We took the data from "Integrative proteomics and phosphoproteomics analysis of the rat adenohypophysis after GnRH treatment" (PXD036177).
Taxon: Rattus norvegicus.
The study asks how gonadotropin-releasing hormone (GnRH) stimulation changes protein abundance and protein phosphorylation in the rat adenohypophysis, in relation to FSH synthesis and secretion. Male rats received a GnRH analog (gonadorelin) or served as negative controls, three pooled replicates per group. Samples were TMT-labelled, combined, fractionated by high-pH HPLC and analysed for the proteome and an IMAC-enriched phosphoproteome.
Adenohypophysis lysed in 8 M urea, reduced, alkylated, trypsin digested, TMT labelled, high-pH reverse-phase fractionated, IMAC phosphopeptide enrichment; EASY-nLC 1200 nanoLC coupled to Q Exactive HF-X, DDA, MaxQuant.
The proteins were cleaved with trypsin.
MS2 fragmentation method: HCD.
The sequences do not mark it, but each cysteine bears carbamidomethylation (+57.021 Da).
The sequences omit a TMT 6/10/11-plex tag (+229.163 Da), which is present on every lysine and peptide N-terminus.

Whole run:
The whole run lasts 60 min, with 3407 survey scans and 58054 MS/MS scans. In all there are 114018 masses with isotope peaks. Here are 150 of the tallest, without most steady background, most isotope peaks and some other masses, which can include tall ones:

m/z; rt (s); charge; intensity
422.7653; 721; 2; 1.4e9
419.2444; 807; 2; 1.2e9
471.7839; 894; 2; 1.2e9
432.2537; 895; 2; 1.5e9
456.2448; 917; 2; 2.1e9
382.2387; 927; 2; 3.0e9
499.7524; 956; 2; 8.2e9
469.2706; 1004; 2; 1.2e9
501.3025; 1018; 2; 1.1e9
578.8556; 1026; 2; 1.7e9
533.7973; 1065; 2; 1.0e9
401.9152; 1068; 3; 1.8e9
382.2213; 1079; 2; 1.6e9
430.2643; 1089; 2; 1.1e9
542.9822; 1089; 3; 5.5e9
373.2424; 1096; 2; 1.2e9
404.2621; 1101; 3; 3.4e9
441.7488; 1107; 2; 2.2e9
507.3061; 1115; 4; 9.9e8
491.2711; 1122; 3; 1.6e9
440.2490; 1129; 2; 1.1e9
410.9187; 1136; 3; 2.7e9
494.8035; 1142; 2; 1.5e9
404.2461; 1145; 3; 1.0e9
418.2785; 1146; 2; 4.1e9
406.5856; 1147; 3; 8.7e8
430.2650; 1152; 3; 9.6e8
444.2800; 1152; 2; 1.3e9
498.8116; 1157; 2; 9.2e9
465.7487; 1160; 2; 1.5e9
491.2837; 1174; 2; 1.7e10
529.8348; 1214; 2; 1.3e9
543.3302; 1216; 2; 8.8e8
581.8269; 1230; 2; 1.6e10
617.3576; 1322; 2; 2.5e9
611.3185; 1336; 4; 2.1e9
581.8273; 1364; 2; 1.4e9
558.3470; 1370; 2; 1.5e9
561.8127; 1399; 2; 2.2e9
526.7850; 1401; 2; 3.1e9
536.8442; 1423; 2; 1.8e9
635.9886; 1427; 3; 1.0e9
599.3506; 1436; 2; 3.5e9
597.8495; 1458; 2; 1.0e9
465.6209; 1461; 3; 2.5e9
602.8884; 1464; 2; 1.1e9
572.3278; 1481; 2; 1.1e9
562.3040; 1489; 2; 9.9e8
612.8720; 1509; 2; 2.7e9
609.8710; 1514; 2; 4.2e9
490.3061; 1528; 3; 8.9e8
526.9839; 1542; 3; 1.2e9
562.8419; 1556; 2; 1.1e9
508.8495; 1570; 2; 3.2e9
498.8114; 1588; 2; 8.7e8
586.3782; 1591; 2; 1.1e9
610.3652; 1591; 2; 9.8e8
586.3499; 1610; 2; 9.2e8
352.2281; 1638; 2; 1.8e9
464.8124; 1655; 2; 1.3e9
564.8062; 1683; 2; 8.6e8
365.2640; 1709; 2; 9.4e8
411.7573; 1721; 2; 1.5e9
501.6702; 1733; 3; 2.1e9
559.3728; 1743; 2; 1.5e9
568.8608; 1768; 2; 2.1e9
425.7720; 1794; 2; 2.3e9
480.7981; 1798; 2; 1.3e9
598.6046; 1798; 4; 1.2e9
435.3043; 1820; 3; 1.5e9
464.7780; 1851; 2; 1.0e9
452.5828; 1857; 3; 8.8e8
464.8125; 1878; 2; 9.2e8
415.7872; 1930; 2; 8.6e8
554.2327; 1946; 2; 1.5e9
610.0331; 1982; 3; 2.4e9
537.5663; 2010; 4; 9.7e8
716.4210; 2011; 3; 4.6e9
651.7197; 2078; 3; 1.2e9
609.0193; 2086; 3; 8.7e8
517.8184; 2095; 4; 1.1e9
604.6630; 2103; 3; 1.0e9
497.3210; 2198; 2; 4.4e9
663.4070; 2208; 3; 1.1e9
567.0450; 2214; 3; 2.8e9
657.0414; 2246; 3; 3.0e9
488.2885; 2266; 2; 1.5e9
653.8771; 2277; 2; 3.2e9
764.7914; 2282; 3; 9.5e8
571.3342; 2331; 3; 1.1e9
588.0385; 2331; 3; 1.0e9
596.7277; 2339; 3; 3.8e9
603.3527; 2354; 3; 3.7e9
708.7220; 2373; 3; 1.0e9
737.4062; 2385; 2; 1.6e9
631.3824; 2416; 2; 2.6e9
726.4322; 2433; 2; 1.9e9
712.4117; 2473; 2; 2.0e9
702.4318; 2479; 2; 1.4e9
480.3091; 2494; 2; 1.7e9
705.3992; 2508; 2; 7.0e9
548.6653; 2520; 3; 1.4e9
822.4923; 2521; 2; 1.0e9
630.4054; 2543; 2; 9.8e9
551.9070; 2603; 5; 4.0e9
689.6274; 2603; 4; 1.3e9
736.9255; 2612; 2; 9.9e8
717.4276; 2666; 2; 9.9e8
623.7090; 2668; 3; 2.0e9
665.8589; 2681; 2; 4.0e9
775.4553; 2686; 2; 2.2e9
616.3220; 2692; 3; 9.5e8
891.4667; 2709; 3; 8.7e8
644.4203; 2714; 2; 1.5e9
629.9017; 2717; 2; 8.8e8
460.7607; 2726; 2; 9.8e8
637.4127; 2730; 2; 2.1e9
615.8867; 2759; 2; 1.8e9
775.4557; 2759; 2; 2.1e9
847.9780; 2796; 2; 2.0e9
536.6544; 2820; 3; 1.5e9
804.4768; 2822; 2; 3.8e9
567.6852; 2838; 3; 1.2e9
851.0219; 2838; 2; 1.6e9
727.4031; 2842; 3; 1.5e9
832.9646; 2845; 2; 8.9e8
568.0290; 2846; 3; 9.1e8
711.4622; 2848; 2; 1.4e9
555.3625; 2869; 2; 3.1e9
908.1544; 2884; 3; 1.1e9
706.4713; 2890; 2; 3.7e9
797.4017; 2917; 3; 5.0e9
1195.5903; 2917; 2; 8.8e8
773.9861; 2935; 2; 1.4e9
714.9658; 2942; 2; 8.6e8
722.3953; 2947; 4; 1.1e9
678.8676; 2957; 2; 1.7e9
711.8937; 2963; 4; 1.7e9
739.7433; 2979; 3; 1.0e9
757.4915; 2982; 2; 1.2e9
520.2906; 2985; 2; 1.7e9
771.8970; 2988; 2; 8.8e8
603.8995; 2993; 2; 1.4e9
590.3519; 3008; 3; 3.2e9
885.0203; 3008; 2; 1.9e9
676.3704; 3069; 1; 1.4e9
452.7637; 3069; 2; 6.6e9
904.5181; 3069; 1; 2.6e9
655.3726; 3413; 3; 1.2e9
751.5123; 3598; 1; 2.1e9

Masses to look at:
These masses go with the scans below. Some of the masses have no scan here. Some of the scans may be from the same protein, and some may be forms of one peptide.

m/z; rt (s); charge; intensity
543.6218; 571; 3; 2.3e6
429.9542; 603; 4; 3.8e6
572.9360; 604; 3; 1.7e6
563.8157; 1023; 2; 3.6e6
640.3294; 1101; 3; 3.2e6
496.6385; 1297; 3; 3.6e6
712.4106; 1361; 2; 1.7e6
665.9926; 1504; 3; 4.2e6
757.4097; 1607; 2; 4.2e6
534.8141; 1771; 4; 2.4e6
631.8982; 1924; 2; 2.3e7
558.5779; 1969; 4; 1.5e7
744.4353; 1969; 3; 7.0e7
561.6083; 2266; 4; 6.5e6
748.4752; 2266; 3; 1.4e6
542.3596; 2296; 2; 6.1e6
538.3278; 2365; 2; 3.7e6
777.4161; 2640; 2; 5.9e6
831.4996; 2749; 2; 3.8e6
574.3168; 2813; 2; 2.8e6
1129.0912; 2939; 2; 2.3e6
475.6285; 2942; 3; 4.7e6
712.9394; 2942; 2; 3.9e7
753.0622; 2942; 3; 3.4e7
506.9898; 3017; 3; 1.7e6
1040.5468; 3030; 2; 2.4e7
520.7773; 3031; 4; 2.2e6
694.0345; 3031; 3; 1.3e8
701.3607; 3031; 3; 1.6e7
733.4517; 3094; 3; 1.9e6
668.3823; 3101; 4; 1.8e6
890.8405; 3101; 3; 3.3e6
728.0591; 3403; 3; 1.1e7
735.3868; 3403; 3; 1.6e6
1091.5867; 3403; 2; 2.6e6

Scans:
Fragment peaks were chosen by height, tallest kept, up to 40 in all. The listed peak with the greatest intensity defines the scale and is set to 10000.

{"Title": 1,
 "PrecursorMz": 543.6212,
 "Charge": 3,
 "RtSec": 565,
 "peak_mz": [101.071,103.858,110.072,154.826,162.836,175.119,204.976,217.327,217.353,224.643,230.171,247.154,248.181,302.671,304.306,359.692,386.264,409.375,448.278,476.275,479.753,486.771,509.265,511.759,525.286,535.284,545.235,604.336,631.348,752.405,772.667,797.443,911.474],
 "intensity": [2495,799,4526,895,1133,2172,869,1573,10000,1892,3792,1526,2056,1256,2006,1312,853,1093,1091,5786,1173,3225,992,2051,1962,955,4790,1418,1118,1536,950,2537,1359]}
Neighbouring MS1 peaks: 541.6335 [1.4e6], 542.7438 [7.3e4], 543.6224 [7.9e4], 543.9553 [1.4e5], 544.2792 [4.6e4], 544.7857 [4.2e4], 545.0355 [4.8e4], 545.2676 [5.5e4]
Identified fragments: no assignments
Peptide call: none found

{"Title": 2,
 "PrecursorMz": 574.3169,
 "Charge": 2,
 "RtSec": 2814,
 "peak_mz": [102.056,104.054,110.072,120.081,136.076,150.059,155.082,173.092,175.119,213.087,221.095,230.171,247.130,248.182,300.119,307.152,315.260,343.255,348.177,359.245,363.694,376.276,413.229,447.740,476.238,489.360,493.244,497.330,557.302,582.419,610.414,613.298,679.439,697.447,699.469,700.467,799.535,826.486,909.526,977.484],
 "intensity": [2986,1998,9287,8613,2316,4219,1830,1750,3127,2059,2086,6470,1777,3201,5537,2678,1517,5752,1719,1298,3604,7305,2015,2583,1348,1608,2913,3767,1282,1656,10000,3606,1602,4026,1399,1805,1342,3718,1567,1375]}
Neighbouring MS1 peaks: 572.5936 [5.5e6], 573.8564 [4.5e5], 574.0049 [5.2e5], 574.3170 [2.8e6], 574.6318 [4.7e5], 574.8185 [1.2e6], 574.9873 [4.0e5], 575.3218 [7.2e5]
Identified fragments: y1+ +M = 150.059 | y2+ +A = 221.095 | b1+ +L = 343.255 | b3+ +PG = 497.330 | b4+ +I = 610.414 | b5+ +S = 697.447 | b6+ +E = 826.486 | b5-H2O+ = 679.439 | b7-H2O+ = 909.526 | a1+ = 315.260 | a4+ = 582.419 | immonium E = 102.056 | immonium M = 104.054 | intact tag = 230.171
Peptide call: LPGISETAM
Assignment confidence: firm, 99%
From: Succinate dehydrogenase [ubiquinone] flavoprotein subunit, mitochondrial (Sdha, Q920L2)

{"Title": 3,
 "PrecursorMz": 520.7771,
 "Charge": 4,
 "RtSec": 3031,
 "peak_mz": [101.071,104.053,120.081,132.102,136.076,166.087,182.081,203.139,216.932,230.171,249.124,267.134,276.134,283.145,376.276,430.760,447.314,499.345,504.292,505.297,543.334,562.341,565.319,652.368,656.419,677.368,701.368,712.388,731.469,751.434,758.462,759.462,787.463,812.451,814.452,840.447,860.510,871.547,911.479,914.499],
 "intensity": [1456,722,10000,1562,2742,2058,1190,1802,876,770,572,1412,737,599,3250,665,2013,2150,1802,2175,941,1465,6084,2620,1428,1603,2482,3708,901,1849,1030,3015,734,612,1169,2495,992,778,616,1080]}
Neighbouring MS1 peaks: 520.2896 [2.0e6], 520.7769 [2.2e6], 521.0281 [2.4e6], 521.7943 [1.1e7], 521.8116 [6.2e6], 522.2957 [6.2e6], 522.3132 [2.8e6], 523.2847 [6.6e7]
Identified fragments: y1+ +K = 376.276 | y2+ +A = 447.314 | y3+ +D = 562.341 | y4+ +D = 677.368 | b3+ +GFA = 505.297 | b4+ +F = 652.368 | b5+ +V = 751.434 | b6+ +Y = 914.499 | immonium F = 120.081 | immonium Y = 136.076 | intact tag = 230.171
Peptide call: GFAFVYFENVDDAK
Assignment confidence: firm, 99%
From: Transformer-2 protein homolog beta (Tra2b, P62997)

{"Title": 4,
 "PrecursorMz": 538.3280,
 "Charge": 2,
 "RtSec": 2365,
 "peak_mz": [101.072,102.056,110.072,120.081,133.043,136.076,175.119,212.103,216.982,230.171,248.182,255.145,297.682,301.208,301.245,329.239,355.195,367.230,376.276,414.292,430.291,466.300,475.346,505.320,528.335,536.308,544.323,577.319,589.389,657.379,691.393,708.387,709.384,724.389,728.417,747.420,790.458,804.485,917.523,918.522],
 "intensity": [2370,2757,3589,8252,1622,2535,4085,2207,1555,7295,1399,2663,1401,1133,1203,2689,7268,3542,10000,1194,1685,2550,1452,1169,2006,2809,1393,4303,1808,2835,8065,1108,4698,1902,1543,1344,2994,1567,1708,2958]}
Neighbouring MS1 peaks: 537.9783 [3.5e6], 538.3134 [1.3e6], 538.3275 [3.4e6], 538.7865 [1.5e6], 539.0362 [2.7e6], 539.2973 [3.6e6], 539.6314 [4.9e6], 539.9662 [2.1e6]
Identified fragments: y1+ +R = 175.119 | y6+ = 747.420 | b1+ +V = 329.239 | b2+ +T = 430.291 | b4+ +FN = 691.393 | b5+ +I = 804.485 | y2-NH3+ = 255.145 | a1+ = 301.245 | immonium F = 120.081 | intact tag = 230.171
Peptide call: VTFNIPR
Assignment confidence: good, 95%
From: Nuclear receptor coactivator 6 (Ncoa6, G3V8C9)

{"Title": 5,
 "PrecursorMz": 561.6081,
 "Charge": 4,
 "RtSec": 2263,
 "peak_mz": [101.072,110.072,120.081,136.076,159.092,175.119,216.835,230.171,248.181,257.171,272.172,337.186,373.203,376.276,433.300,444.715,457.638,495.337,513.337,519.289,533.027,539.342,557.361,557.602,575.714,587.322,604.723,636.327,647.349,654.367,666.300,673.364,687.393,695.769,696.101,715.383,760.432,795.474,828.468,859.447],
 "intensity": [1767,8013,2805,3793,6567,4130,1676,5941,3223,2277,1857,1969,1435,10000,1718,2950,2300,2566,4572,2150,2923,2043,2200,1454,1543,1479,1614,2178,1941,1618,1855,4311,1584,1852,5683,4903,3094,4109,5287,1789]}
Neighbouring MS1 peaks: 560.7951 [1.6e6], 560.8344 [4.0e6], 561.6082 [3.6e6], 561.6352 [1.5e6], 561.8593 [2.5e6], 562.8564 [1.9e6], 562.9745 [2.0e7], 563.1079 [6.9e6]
Identified fragments: y1+ +R = 175.119 | y5+ = 519.289 | y6+ +Q = 647.349 | y7+ +L = 760.432 | b6+++ = 457.638 | b7+++ +I = 495.337 | b8+++ +L = 533.027 | b9+++ +Q = 575.714 | b10+++ +S = 604.723 | immonium Q = 101.072 | intact tag = 230.171
Peptide call: KSEKPLILQSLGSR
Assignment confidence: good, 90%
From: CD2-associated protein (Cd2ap, F1LRS8)

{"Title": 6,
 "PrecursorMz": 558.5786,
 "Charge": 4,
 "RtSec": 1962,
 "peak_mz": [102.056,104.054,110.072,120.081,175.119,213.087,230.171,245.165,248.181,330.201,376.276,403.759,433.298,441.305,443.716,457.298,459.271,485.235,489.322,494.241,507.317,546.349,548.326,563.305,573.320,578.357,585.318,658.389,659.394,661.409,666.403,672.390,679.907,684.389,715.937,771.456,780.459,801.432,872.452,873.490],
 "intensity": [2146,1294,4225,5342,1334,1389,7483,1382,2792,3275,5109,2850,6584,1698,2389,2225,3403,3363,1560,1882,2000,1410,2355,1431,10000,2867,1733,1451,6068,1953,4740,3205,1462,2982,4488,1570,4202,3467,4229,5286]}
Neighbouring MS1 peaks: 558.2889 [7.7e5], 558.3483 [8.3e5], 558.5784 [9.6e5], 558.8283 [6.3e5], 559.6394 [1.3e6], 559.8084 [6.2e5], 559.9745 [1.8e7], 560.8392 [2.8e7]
Identified fragments: y1+ +K = 376.276 | y2+ +G = 433.298 | y3+ +D = 548.326 | y4+ +I = 661.409 | y6+ +PD = 873.490 | y8++ +TK = 666.403 | y9++ +V = 715.937 | y10++ +E = 780.459 | b3+ +TQN = 573.320 | b4+ +V = 672.390 | b5+ +E = 801.432 | b8++ +VTK = 679.907 | y10-H2O++ = 771.456 | int(PD) = 213.087 | immonium E = 102.056 | intact tag = 230.171
Peptide call: TQNVEVTKPDIDGK
Assignment confidence: firm, 99%
From: CD2-associated protein (Cd2ap, F1LRS8)

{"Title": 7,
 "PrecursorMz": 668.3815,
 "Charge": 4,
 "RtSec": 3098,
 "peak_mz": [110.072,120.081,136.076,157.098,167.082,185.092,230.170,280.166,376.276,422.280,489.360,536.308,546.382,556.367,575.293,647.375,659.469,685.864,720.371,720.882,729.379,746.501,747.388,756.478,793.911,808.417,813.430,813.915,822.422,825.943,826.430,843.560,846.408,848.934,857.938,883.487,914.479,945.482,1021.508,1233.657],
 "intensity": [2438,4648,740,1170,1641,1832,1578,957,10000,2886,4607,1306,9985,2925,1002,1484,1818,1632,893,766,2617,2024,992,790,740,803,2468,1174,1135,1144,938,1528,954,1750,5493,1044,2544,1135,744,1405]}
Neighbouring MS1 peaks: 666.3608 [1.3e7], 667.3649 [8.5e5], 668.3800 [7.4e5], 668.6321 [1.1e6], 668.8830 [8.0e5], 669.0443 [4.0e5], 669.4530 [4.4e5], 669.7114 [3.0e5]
Identified fragments: y1+ +K = 376.276 | y2+ +L = 489.360 | y3+ +G = 546.382 | y4+ +L = 659.469 | y5+ +S = 746.501 | y6++ +P = 422.280 | b7+ = 1021.508 | b9+ +VL = 1233.657 | b10++ +H = 685.864 | b11++ +S = 729.379 | b12++ +W = 822.422 | b13++ +A = 857.938 | b14++ +I = 914.479 | b11-H2O++ = 720.371 | b13-H2O++ = 848.934 | int(PS-CO) = 157.098 | int(PS-H2O) = 167.082 | int(PS) = 185.092 | immonium H = 110.072 | intact tag = 230.170
Peptide call: M(+15.99)LISSEDVLHSWAIPSLGLK
Assignment confidence: firm, 99%
From: Cytochrome c oxidase subunit 2 (Mt-co2, Q5UAJ6)

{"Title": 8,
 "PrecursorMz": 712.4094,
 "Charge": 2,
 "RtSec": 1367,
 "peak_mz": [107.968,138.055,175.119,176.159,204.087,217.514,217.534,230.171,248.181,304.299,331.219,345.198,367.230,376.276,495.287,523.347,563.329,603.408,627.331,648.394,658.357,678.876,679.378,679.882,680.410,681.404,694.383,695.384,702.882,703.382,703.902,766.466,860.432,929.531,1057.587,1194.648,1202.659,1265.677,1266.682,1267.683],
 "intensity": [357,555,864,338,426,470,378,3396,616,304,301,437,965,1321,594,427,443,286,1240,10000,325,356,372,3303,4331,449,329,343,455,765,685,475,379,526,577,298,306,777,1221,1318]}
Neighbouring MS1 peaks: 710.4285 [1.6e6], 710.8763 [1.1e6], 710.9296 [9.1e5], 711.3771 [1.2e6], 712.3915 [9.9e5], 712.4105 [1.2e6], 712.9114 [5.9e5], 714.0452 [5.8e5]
Identified fragments: y1+ +K = 376.276 | y3+ +NL = 603.408 | y4+ +Y = 766.466 | y5+ +Y = 929.531 | y6+ +Q = 1057.587 | b1+ +H = 367.230 | b2+ +Q = 495.287 | b3+ +Y = 658.357 | precursor-NH3++ = 703.902 | intact tag = 230.171
Peptide call: HQYYNLK
Assignment confidence: good, 90%
From: General transcription factor IIF subunit 2 (Gtf2f2, Q01750)

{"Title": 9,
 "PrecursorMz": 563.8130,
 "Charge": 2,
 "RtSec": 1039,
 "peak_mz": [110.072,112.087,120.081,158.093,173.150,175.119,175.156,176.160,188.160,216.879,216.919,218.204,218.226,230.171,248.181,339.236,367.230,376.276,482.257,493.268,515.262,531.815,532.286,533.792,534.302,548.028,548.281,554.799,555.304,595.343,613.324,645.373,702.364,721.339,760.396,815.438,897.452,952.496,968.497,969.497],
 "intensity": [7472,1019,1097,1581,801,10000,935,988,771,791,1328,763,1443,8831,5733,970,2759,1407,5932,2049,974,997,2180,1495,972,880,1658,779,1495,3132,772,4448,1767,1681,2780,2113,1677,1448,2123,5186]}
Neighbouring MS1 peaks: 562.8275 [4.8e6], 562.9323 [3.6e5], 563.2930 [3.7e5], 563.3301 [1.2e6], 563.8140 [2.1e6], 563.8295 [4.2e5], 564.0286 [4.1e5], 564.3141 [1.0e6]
Identified fragments: y1+ +R = 175.119 | y5+ = 613.324 | y6+ +F = 760.396 | b1+ +H = 367.230 | b4+ +FGM = 702.364 | b5+ +L = 815.438 | b6+ +H = 952.496 | y1-NH3+ = 158.093 | a1+ = 339.236 | precursor-H2O++ = 554.799 | precursor-NH3++ = 555.304 | immonium H = 110.072 | immonium R-NH3 = 112.087 | immonium F = 120.081 | intact tag = 230.171
Peptide call: HFGMLHR
Assignment confidence: good, 90%
From: Hsp90 co-chaperone Cdc37 (Cdc37, Q63692)

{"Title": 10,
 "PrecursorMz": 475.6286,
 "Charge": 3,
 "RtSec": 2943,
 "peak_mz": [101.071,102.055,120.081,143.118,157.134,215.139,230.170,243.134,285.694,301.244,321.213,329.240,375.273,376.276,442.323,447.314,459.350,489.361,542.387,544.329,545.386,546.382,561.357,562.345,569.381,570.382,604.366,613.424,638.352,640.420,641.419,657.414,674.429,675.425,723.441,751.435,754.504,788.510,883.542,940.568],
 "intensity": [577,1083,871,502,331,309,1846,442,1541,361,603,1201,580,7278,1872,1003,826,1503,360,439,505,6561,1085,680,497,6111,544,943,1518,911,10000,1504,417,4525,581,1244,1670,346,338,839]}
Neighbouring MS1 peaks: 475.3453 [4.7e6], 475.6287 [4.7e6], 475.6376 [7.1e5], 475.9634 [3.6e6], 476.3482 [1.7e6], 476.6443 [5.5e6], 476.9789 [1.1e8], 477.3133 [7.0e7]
Identified fragments: y1+ +K = 376.276 | y2+ +A = 447.314 | y3+ +N = 561.357 | b1+ +V = 329.240 | b3+ +FQ = 604.366 | b4+ +F = 751.435 | y3-NH3+ = 544.329 | y4-NH3+ = 657.414 | a1+ = 301.244 | a4+ = 723.441 | immonium Q = 101.071 | immonium F = 120.081 | intact tag = 230.170
Peptide call: VFQFLNAK
Assignment confidence: good, 90%
From: Large ribosomal subunit protein eL24 (Rpl24, P83732)

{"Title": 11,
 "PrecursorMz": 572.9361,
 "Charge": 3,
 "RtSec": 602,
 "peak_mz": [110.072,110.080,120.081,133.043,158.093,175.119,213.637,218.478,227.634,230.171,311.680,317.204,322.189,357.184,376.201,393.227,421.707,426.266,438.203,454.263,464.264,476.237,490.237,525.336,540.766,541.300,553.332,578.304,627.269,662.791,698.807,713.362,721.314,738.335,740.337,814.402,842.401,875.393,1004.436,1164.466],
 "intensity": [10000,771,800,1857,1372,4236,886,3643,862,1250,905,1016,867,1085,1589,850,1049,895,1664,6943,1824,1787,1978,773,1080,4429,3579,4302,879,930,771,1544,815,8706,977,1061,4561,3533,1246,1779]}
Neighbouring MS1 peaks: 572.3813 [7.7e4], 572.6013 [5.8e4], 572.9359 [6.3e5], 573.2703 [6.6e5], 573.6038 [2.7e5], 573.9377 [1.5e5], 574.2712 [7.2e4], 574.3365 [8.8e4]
Identified fragments: y1+ +R = 175.119 | y2+ +F = 322.189 | y3+ +A = 393.227 | y4+ +A = 464.264 | y5+ +N = 578.304 | y6+ +C = 738.335 | y7+ +H = 875.393 | y7++ = 438.203 | y8+ +E = 1004.436 | y9+ +C = 1164.466 | b1+ +S = 317.204 | b2+ +H = 454.263 | b2++ = 227.634 | b3+ +V = 553.332 | b4+ +C = 713.362 | b4++ = 357.184 | b5+ +E = 842.401 | b5++ = 421.707 | b6++ +H = 490.237 | b8++ +CN = 627.269 | b9++ +A = 662.791 | y1-NH3+ = 158.093 | y3-NH3+ = 376.201 | y6-NH3+ = 721.314 | a2+ = 426.266 | a3+ = 525.336 | immonium H = 110.072 | immonium F = 120.081 | immonium C(cam) = 133.043 | intact tag = 230.171
Peptide call: SHVCEHCNAAFR
Assignment confidence: firm, 99%
From: Zinc finger protein 148 (Znf148, Q62806)

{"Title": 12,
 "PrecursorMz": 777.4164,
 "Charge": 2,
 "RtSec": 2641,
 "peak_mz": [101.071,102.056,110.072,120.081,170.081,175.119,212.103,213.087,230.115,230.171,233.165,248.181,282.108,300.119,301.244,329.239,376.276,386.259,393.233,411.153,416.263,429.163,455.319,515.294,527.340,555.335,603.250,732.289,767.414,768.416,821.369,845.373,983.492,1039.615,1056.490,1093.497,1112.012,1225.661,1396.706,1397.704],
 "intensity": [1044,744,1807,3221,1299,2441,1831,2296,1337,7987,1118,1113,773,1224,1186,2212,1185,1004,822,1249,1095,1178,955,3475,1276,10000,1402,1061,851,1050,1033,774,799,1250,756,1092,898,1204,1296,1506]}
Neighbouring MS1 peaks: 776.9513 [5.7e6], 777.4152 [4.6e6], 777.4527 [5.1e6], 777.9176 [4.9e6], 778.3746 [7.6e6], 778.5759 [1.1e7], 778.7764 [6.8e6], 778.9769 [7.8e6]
Identified fragments: y1+ +R = 175.119 | y4+ +AGL = 416.263 | b1+ +Y = 393.233 | precursor-H2O++ = 768.416 | immonium E = 102.056 | intact tag = 230.171
Peptide call: YCLELTEAGLR
Assignment confidence: good, 90%
From: GSK3B-interacting protein (Gskip, Q5PPI3)

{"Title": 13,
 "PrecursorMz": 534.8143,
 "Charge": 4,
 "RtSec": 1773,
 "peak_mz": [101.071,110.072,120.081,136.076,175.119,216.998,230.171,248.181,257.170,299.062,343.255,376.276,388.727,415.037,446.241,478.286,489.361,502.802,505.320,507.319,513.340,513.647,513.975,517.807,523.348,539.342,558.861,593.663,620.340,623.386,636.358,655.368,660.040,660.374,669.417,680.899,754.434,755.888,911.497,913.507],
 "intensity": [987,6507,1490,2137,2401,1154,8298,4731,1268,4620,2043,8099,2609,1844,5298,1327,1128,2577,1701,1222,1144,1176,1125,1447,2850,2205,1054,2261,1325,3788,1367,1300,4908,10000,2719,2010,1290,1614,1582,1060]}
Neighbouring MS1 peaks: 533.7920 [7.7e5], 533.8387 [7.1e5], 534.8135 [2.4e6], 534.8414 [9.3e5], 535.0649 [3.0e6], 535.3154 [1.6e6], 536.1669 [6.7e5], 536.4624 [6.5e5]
Identified fragments: y1+ +K = 376.276 | y2+ +E = 505.320 | y3+ +D = 620.340 | y4++ +R = 388.727 | y5++ +D = 446.241 | b2+ +TF = 478.286 | b5++ +PLK = 523.348 | b6++ +A = 558.861 | b7++ +E = 623.386 | b8++ +D = 680.899 | immonium F = 120.081 | intact tag = 230.171
Peptide call: TFPLKAEDRDEK
Assignment confidence: firm, 99%
From: CD2-associated protein (Cd2ap, F1LRS8)

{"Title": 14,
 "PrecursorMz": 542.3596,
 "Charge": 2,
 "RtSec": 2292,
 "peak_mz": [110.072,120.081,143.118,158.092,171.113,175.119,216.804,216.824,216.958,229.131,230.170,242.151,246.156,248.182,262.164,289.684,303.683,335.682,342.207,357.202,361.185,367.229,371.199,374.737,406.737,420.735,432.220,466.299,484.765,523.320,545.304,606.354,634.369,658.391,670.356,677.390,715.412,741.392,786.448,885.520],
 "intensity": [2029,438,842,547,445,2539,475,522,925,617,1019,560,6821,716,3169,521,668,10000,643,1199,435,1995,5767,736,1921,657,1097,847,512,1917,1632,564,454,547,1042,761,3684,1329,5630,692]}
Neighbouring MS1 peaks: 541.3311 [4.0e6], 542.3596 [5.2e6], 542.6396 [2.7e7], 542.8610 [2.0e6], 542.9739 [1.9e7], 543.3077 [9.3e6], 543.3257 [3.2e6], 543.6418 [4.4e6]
Identified fragments: no assignments
Peptide call: unidentified
Some peaks fit a peptide that may have been co-isolated: HVGM(+15.99)AVAGLLADAR (3+), giving y1+ = 175.119 | y2+ = 246.156 | y3+ = 361.185 | y4+ = 432.220 | b2+ = 466.299 | b3+ = 523.320 | y5+ = 545.304 | y6+ = 658.391 | b4+ = 670.356 | y7+ = 715.412 | b5+ = 741.392 | y8+ = 786.448 | y9+ = 885.520

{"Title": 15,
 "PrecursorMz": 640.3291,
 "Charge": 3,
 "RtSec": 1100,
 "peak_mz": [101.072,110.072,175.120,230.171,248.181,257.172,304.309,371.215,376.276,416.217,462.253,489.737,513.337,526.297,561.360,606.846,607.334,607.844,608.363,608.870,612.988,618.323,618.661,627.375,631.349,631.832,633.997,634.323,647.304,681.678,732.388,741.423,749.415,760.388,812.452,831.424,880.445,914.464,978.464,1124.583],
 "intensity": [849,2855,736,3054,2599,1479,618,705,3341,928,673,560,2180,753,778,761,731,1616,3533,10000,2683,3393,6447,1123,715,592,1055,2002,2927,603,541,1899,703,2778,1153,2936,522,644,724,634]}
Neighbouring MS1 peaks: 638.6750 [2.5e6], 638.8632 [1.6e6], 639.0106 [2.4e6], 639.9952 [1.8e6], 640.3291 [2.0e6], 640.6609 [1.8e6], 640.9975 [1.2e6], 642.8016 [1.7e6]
Identified fragments: y1+ +K = 376.276 | y2+ +H = 513.337 | y2++ = 257.172 | y3+ +N = 627.375 | y4+ +N = 741.423 | y4++ = 371.215 | y5+ +A = 812.452 | b4+ = 647.304 | b5+ +I = 760.388 | b6+ +A = 831.424 | b7+ +M(+15.99) = 978.464 | y6-NH3++ = 462.253 | b7-CH4SO+ = 914.464 | precursor-CH4SO+++ = 618.661 | precursor-H2O+++ = 633.997 | precursor-NH3+++ = 634.323 | immonium Q = 101.072 | immonium H = 110.072 | intact tag = 230.171
Peptide call: CAGEIAM(+15.99)QANNHK with an M+1 precursor
Assignment confidence: firm, 99%
From: Neuroendocrine convertase 1 (Pcsk1, P28840)

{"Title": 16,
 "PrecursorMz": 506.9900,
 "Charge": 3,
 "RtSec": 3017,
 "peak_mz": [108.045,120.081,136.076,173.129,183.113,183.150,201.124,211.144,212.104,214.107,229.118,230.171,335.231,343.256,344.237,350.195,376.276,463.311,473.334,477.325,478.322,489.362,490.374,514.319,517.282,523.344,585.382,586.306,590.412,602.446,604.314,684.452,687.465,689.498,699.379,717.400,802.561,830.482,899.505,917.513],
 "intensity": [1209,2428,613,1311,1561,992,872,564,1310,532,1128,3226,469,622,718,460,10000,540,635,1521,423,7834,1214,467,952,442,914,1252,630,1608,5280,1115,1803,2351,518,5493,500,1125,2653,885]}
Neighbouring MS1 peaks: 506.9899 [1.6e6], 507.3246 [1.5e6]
Identified fragments: y1+ +K = 376.276 | y2+ +L = 489.362 | y3+ +L = 602.446 | y5+ +LS = 802.561 | b3+ +TGE = 517.282 | b4+ +S = 604.314 | b5+ +I = 717.400 | b6+ +L = 830.482 | b7+ +S = 917.513 | b4-H2O+ = 586.306 | b7-H2O+ = 899.505 | int(SI-CO) = 173.129 | int(SI-H2O) = 183.113 | int(SI) = 201.124 | intact tag = 230.171
Peptide call: TGESILSLLK
Assignment confidence: firm, 99%
From: Dol-P-Man:Man(5)GlcNAc(2)-PP-Dol alpha-1,3-mannosyltransferase (Alg3, F1M8K7)

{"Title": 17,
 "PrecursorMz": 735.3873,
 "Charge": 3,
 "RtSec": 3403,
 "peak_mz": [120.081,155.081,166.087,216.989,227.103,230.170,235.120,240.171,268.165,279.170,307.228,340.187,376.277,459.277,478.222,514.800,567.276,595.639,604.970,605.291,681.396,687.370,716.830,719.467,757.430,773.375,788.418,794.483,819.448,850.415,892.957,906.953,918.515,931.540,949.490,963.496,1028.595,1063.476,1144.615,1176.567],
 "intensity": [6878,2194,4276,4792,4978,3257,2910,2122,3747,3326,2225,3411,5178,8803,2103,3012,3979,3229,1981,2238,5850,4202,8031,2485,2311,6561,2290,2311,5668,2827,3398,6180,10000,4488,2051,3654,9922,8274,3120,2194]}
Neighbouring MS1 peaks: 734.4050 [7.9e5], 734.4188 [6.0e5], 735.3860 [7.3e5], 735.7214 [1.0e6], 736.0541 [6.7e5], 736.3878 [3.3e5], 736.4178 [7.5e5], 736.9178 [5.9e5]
Identified fragments: no assignments
Peptide call: not identified

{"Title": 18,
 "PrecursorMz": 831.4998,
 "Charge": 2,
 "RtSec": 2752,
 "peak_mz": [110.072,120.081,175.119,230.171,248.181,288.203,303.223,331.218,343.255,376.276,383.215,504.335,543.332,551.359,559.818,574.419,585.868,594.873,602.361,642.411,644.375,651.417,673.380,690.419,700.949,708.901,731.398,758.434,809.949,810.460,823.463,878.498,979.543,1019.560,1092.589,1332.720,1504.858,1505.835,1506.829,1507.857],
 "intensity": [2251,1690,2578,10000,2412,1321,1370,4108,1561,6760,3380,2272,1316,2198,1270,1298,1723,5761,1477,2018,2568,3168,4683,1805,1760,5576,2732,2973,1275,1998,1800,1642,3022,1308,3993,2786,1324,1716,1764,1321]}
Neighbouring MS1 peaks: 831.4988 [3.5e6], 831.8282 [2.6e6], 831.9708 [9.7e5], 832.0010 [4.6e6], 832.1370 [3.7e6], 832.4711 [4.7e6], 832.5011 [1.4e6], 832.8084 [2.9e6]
Identified fragments: y1+ +K = 376.276 | y3+ +VV = 574.419 | b1+ +I = 343.255 | b3+ +AE = 543.332 | intact tag = 230.171
Peptide call: IAEGPYIDVVK
Assignment confidence: good, 90%
From: Sorting nexin 14 (Snx14, A0A8I6AT69)

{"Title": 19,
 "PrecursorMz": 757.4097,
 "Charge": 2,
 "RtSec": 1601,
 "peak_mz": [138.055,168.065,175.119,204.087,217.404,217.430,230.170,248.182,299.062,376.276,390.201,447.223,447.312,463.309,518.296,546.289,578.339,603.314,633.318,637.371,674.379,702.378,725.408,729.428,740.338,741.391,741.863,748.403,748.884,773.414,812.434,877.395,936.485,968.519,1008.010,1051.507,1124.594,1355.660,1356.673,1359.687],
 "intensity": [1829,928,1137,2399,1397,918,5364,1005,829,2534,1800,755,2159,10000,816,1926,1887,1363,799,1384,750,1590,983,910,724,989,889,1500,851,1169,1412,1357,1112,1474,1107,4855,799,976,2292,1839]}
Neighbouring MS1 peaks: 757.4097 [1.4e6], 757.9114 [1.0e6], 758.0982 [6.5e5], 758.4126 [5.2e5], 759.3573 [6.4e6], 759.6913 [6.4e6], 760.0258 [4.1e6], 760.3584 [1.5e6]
Identified fragments: y1+ +K = 376.276 | y2+ +S = 463.309 | y3+ +N(+0.98) = 578.339 | y4+ +Y = 741.391 | y5+ +A = 812.434 | y7+ +GV = 968.519 | y9+ +GV = 1124.594 | b1+ +C = 390.201 | b2+ +G = 447.223 | b3+ +V = 546.289 | b4+ +G = 603.314 | b5+ +V = 702.378 | b6+ +A = 773.414 | b7+ +Y = 936.485 | b8+ +N(+0.98) = 1051.507 | a3+ = 518.296 | precursor-H2O++ = 748.403 | precursor-NH3++ = 748.884 | intact tag = 230.170
Peptide call: CGVGVAYN(+0.98)SK
Assignment confidence: firm, 99%
From: Neuroendocrine convertase 1 (Pcsk1, P28840) (or a close relative)

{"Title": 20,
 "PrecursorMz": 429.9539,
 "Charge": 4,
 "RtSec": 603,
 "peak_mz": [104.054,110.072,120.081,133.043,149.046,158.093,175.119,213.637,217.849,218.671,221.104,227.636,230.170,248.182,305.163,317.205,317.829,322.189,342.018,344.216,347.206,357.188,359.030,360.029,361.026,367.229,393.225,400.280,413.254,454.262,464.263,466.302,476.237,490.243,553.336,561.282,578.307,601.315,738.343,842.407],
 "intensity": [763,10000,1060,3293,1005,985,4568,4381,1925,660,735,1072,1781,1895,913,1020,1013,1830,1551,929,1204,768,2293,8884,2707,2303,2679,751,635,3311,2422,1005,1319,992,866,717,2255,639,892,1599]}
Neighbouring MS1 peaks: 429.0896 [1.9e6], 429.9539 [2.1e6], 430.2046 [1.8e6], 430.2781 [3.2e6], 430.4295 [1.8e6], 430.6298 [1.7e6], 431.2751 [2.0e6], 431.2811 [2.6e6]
The same neutral mass as scan 11, in a different charge state and at about the same time. Shared peaks include that scan's b5+, b6++, y1+, y2+, y3+, y4+, y5+ and y6+.
Identified fragments: y1+ +R = 175.119 | y2+ +F = 322.189 | y3+ +A = 393.225 | y4+ +A = 464.263 | y5+ +N = 578.307 | y6+ +C = 738.343 | b1+ +S = 317.205 | b2+ +H = 454.262 | b2++ = 227.636 | b3+ +V = 553.336 | b4++ +C = 357.188 | b5+ +E = 842.407 | b6++ +H = 490.243 | y1-NH3+ = 158.093 | y2-NH3+ = 305.163 | y5-NH3+ = 561.282 | immonium H = 110.072 | immonium F = 120.081 | immonium C(cam) = 133.043 | intact tag = 230.170
Peptide call: SHVCEHCNAAFR
Assignment confidence: firm, 99%
From: Zinc finger protein 148 (Znf148, Q62806)

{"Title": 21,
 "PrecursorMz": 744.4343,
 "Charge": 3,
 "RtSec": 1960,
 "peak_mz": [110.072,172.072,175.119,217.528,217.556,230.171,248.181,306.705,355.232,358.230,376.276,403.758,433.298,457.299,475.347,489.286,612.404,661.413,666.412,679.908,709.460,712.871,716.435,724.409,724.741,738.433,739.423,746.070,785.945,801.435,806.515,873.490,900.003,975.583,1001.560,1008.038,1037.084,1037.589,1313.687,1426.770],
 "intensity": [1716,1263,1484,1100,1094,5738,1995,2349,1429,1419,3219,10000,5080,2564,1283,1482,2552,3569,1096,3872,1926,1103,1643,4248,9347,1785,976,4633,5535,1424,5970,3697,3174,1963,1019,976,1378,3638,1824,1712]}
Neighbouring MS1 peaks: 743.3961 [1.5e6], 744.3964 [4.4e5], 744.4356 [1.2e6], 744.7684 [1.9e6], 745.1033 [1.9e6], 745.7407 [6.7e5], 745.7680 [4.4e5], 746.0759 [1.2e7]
The same neutral mass as scan 6, at another charge and at about the same time. The peaks in common include that scan's b5+, b8++, y1+, y2+, y4+, y6+ and y8++.
Identified fragments: y1+ +K = 376.276 | y2+ +G = 433.298 | y4+ +ID = 661.413 | y6+ +PD = 873.490 | y8++ +TK = 666.412 | b5+ = 801.435 | b7+ +VT = 1001.560 | b8++ +K = 679.908 | b10++ +PD = 785.945 | b12++ +ID = 900.003 | precursor-H2O+++ = 738.433 | intact tag = 230.171
Peptide call: TQNVEVTKPDIDGK
Assignment confidence: firm, 98%
From: CD2-associated protein (Cd2ap, F1LRS8)
Another precursor seems to contribute: NLPPSGTVSSSGIPPHVK (3+), giving b2+ = 457.299 | y2+ = 475.347 | y3+ = 612.404 | y4+ = 709.460 | y5+ = 806.515 | b12+ = 1313.687 | b13+ = 1426.770

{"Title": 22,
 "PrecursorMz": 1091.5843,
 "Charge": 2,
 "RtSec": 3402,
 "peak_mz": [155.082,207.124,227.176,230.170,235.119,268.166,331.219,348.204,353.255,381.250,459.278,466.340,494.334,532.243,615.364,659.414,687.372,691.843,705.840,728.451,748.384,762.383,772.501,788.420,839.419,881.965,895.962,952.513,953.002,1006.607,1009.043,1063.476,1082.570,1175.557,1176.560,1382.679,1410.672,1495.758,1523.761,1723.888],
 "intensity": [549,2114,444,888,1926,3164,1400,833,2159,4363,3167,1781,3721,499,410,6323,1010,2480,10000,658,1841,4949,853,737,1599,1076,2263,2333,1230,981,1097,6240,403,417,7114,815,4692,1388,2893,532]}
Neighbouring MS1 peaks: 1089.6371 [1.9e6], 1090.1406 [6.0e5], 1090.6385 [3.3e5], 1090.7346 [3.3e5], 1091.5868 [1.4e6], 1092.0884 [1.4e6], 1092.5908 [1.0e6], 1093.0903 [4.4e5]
Identified fragments: y6+ = 659.414 | y7+ +L = 772.501 | y9+ +PH = 1006.607 | y15+ = 1723.888 | b1+ +T = 331.219 | b2+ +Q = 459.278 | b4+ +PM = 687.372 | b5+ +T = 788.420 | b7+ +CD = 1063.476 | b8+ +L = 1176.560 | b10+ +PH = 1410.672 | b10++ = 705.840 | b11+ +L = 1523.761 | b11++ = 762.383 | b13++ +PG = 839.419 | b14++ +L = 895.962 | b16++ +LL = 1009.043 | a10+ = 1382.679 | a11+ = 1495.758 | int(PG) = 155.082 | int(PH-CO) = 207.124 | int(LL) = 227.176 | int(PH) = 235.119 | int(LPG) = 268.166 | int(LPH) = 348.204 | int(LPGL) = 381.250 | int(PGLLL) = 494.334 | int(PHLPGL) = 615.364 | intact tag = 230.170
Peptide call: TQPMTCDLPHLPGLLLF
Assignment confidence: firm, 99%
From: Lutropin subunit beta (Lhb, P01230)

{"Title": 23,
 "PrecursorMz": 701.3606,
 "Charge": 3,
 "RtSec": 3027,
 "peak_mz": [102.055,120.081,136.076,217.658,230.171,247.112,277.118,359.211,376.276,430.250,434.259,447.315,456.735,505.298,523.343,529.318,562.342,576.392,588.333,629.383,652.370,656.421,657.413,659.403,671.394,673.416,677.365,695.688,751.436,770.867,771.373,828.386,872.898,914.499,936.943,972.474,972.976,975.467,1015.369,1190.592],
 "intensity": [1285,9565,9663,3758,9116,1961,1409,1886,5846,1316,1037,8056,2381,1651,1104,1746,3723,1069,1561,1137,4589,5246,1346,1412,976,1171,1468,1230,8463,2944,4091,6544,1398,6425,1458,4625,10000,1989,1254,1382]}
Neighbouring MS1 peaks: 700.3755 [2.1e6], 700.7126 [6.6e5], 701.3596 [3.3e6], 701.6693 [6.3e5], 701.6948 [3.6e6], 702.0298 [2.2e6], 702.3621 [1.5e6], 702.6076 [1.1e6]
Relative to scan 3, this peptide measures about 21.98 Da heavier. Shared peaks include that scan's b3+, b4+, b5+, b6+, y1+, y2+ and y3+.
Identified fragments: y1+ +K = 376.276 | y2+ +A = 447.315 | y3+ +D = 562.342 | y6++ +NVD(+21.98) = 456.735 | b2+ +GF = 434.259 | b3+ +A = 505.298 | b4+ +F = 652.370 | b5+ +V = 751.436 | b6+ +Y = 914.499 | b8+ +FE = 1190.592 | precursor-NH3+++ = 695.688 | int(FE) = 277.118 | immonium E = 102.055 | immonium F = 120.081 | immonium Y = 136.076 | intact tag = 230.171
Peptide call: GFAFVYFENVDDAK with a sodium ion in place of a proton (+21.982 Da); the site is not settled
Assignment confidence: good, 90%
From: Transformer-2 protein homolog beta (Tra2b, P62997)

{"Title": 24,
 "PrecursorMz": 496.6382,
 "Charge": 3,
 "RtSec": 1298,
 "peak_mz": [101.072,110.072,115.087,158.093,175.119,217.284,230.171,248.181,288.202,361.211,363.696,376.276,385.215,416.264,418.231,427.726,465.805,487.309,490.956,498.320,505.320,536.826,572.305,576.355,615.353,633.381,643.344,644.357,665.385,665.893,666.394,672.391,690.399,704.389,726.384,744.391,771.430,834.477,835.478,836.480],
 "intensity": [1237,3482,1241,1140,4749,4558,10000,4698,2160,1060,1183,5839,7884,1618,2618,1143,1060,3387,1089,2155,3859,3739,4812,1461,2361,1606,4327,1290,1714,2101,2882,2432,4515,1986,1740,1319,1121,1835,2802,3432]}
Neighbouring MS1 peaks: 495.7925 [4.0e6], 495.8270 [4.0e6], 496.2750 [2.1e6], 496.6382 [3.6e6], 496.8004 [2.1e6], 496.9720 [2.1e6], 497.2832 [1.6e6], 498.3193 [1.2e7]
Identified fragments: no assignments
Peptide call: none found

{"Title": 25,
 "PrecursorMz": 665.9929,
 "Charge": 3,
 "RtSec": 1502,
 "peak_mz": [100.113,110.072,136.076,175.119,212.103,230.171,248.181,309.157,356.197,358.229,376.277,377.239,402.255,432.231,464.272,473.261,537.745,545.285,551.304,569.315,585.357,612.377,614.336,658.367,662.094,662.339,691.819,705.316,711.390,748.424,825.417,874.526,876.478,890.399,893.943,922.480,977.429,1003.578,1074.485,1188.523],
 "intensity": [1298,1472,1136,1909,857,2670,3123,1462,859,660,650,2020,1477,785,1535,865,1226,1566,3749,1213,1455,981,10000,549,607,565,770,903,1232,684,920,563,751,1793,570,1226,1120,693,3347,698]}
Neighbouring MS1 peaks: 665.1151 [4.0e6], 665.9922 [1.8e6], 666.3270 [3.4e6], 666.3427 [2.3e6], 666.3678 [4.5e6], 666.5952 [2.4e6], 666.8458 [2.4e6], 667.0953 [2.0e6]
Identified fragments: y1+ +R = 175.119 | y4+ +PIC = 545.285 | y5+ +C = 705.316 | y7+ +GQ = 890.399 | y8+ +S = 977.429 | y9+ +P = 1074.485 | y9++ = 537.745 | y10+ +N = 1188.523 | y12++ +PP = 691.819 | b2+ +AT = 402.255 | b4+ +PD = 614.336 | b5+ +P = 711.390 | b7+ +PN = 922.480 | int(PN) = 212.103 | int(PPN) = 309.157 | intact tag = 230.171
Peptide call: ATPDPPNPSGQCPICR
Assignment confidence: firm, 99%
From: Mitochondrial ribosomal protein S18A (Mrps18a, Q6PDU2)

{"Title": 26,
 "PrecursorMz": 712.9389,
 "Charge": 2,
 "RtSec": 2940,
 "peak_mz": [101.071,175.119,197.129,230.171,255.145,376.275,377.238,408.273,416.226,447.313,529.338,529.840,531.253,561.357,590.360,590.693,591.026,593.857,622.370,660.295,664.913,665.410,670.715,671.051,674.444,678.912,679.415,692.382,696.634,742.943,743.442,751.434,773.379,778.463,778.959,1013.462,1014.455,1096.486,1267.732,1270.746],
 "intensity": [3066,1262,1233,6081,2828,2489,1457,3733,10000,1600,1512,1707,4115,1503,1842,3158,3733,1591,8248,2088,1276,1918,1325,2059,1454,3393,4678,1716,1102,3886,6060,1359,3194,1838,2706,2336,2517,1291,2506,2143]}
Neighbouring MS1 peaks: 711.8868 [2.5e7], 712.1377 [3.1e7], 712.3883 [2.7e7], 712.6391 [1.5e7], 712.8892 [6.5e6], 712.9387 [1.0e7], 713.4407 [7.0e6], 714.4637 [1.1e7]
Identified fragments: y1+ +K = 376.275 | y2+ +A = 447.313 | y3+ +N = 561.357 | y4+ +L = 674.444 | b1+ +F = 377.238 | b5+ = 751.434 | intact tag = 230.171
Peptide call: FGFGLLNAK
Assignment confidence: good, 90%
From: Neuroendocrine convertase 1 (Pcsk1, P28840)

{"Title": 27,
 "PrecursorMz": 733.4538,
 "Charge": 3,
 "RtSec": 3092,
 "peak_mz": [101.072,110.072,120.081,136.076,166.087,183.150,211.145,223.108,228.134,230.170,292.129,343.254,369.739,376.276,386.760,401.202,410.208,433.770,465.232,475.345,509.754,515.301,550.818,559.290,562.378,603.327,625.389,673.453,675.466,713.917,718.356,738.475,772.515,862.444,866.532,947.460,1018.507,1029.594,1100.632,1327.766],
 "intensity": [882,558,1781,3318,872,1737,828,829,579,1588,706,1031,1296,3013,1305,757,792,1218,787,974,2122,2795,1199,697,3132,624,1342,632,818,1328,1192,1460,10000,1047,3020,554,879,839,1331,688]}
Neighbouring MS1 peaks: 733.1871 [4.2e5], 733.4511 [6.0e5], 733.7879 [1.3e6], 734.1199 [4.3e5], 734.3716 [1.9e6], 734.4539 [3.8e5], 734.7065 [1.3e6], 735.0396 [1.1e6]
Identified fragments: y1+ +K = 376.276 | y2+ +V = 475.345 | y3+ +S = 562.378 | y4+ +I = 675.466 | y5+ +P = 772.515 | y5++ = 386.760 | b1+ +L = 343.254 | b4+ +PQG = 625.389 | b5+ +L = 738.475 | b6+ +Q = 866.532 | b7+ +Y = 1029.594 | b8+ +A = 1100.632 | b10+ +LN = 1327.766 | int(PI-CO) = 183.150 | int(PI) = 211.145 | int(LN) = 228.134 | int(QY) = 292.129 | immonium Q = 101.072 | immonium Y = 136.076 | intact tag = 230.170
Peptide call: LPQGLQYALNVPISVK
Assignment confidence: firm, 99%
From: Zinc finger protein 148 (Znf148, Q62806)

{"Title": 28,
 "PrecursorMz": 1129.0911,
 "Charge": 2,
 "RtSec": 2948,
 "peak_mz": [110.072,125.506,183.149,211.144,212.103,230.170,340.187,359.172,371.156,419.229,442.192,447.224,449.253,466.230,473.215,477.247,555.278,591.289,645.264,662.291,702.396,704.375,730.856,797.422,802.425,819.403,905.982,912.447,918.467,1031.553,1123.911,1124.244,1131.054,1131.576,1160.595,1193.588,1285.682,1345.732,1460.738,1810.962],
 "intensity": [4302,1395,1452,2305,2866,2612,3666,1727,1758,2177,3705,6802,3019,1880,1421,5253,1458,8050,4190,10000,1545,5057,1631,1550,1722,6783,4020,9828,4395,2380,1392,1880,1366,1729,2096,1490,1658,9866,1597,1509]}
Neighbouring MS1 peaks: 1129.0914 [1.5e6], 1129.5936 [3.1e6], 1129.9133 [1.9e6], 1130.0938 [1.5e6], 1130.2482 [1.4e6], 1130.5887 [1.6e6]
Identified fragments: y7+ = 802.425 | y12+ = 1345.732 | y17+ = 1810.962 | y17++ = 905.982 | b2+ +GC = 447.224 | b6+ = 797.422 | b7+ +D = 912.447 | a2+ = 419.229 | int(PPGVD) = 466.230 | intact tag = 230.170
Peptide call: GCPPGVDPIVSFPVALSCR
Assignment confidence: tentative, 60%
From: Lutropin subunit beta (Lhb, P01230), if the peptide is right

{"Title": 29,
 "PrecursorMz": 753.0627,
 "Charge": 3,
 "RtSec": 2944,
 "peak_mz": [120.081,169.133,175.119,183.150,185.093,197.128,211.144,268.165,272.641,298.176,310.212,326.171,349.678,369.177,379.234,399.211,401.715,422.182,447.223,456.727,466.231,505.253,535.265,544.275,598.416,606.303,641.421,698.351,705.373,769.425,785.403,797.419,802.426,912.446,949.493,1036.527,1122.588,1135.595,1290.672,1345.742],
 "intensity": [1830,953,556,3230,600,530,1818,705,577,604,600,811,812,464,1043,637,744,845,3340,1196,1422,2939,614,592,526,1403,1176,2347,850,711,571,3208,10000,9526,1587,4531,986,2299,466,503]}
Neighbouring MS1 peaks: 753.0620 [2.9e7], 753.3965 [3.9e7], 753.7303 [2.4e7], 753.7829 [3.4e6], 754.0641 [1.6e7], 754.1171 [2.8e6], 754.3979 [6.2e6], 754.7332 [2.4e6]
Identified fragments: y1+ +R = 175.119 | y3+ +SC = 422.182 | y4+ +L = 535.265 | y5+ +A = 606.303 | y6+ +V = 705.373 | y7+ +P = 802.426 | y7++ = 401.715 | y8+ +F = 949.493 | y9+ +S = 1036.527 | y10+ +V = 1135.595 | y12+ +PI = 1345.742 | b2+ +GC = 447.223 | b3+ +P = 544.275 | b5+ +PG = 698.351 | b6+ +V = 797.419 | b7+ +D = 912.446 | b9+ +PI = 1122.588 | y7-NH3+ = 785.403 | b11-H2O+ = 1290.672 | a6+ = 769.425 | int(PV-CO) = 169.133 | int(PI-CO) = 183.150 | int(PV) = 197.128 | int(PI) = 211.144 | int(PVA) = 268.165 | int(PIV) = 310.212 | int(DPI) = 326.171 | int(PGVD) = 369.177 | int(PPGVD) = 466.231 | immonium F = 120.081
Peptide call: GCPPGVDPIVSFPVALSCR
Assignment confidence: firm, 99%
From: Lutropin subunit beta (Lhb, P01230)

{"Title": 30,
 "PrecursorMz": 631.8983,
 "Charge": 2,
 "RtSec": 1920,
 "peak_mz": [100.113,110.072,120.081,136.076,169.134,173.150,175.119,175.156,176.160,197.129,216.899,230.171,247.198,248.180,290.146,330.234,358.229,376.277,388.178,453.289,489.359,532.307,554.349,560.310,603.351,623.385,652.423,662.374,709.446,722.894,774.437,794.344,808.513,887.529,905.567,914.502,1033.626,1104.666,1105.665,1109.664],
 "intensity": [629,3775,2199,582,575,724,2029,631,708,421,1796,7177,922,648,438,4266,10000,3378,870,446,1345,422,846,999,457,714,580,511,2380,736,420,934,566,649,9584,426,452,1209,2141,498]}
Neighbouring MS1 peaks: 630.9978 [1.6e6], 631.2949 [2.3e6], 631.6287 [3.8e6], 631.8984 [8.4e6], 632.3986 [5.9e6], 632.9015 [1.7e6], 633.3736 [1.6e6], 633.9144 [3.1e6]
Identified fragments: y1+ +K = 376.277 | y2+ +L = 489.359 | y3+ +Y = 652.423 | y4+ +G = 709.446 | y5+ +V = 808.513 | y6+ +P = 905.567 | y6++ = 453.289 | b1+ +Q = 358.229 | b3+ +PV = 554.349 | b5+ +GY = 774.437 | b6+ +L = 887.529 | a1+ = 330.234 | precursor-NH3++ = 623.385 | int(PV-CO) = 169.134 | int(PV) = 197.129 | immonium Y = 136.076 | intact tag = 230.171
Peptide call: QPVGYLK
Assignment confidence: firm, 99%
From: General transcription factor IIF subunit 2 (Gtf2f2, Q01750)

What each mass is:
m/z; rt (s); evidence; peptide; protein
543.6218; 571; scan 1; not assigned; -
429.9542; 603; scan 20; SHVCEHCNAAFR; Znf148
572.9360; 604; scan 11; SHVCEHCNAAFR; Znf148
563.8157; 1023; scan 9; HFGMLHR; Cdc37
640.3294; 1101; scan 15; CAGEIAM(+15.99)QANNHK with an M+1 precursor; Pcsk1
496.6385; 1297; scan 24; not assigned; -
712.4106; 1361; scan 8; HQYYNLK; Gtf2f2
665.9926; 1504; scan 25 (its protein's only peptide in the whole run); ATPDPPNPSGQCPICR; Mrps18a (rests on one peptide)
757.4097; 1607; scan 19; CGVGVAYN(+0.98)SK; Pcsk1 (or a close relative)
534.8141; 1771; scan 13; TFPLKAEDRDEK; Cd2ap
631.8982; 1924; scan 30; QPVGYLK; Gtf2f2
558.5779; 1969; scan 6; TQNVEVTKPDIDGK; Cd2ap
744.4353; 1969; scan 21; TQNVEVTKPDIDGK; Cd2ap
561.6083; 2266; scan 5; KSEKPLILQSLGSR; Cd2ap
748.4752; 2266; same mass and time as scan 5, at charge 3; KSEKPLILQSLGSR; Cd2ap
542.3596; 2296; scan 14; not assigned; -
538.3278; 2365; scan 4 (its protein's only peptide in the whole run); VTFNIPR; Ncoa6 (rests on one peptide)
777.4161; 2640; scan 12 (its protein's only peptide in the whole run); YCLELTEAGLR; Gskip (rests on one peptide)
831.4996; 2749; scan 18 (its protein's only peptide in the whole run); IAEGPYIDVVK; Snx14 (rests on one peptide)
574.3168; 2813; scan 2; LPGISETAM; Sdha
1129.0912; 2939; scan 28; GCPPGVDPIVSFPVALSCR (uncertain); Lhb, if the peptide is right
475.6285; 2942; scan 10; VFQFLNAK; Rpl24
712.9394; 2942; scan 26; FGFGLLNAK; Pcsk1
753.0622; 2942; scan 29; GCPPGVDPIVSFPVALSCR; Lhb
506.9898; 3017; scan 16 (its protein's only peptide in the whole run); TGESILSLLK; Alg3 (rests on one peptide)
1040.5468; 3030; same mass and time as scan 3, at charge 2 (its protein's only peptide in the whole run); GFAFVYFENVDDAK; Tra2b (rests on one peptide)
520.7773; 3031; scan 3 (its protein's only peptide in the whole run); GFAFVYFENVDDAK; Tra2b (rests on one peptide)
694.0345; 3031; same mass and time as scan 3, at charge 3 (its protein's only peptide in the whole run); GFAFVYFENVDDAK; Tra2b (rests on one peptide)
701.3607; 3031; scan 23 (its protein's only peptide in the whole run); GFAFVYFENVDDAK with a sodium ion in place of a proton (+21.982 Da); the site is not settled; Tra2b (rests on one peptide)
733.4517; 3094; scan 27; LPQGLQYALNVPISVK; Znf148
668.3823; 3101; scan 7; M(+15.99)LISSEDVLHSWAIPSLGLK; Mt-co2
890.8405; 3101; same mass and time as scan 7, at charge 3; M(+15.99)LISSEDVLHSWAIPSLGLK; Mt-co2
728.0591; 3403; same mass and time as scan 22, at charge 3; TQPMTCDLPHLPGLLLF; Lhb
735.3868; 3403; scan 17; not assigned; -
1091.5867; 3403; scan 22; TQPMTCDLPHLPGLLLF; Lhb

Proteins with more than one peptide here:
- Scans 5, 6, 13 and 21: 3 peptides of CD2-associated protein (Cd2ap, F1LRS8). These scans cover residues 240-267 and 361-372 of its 637 residues.
- Scans 8 and 30: 2 peptides of General transcription factor IIF subunit 2 (Gtf2f2, Q01750). These scans cover residues 194-200 and 208-214 of its 249 residues.
- Scans 11, 20 and 27: 2 peptides of Zinc finger protein 148 (Znf148, Q62806). These scans cover residues 100-115 and 170-181 of its 794 residues.
- Scans 15, 19 and 26: 3 peptides of Neuroendocrine convertase 1 (Pcsk1, P28840). These scans cover residues 212-234 and 439-447 of its 752 residues. 1 of the peptides could also come from a close relative.
- Scans 22 and 29: 2 peptides of Lutropin subunit beta (Lhb, P01230). These scans cover residues 91-109 and 125-141 of its 141 residues. Scan 28 may belong here too.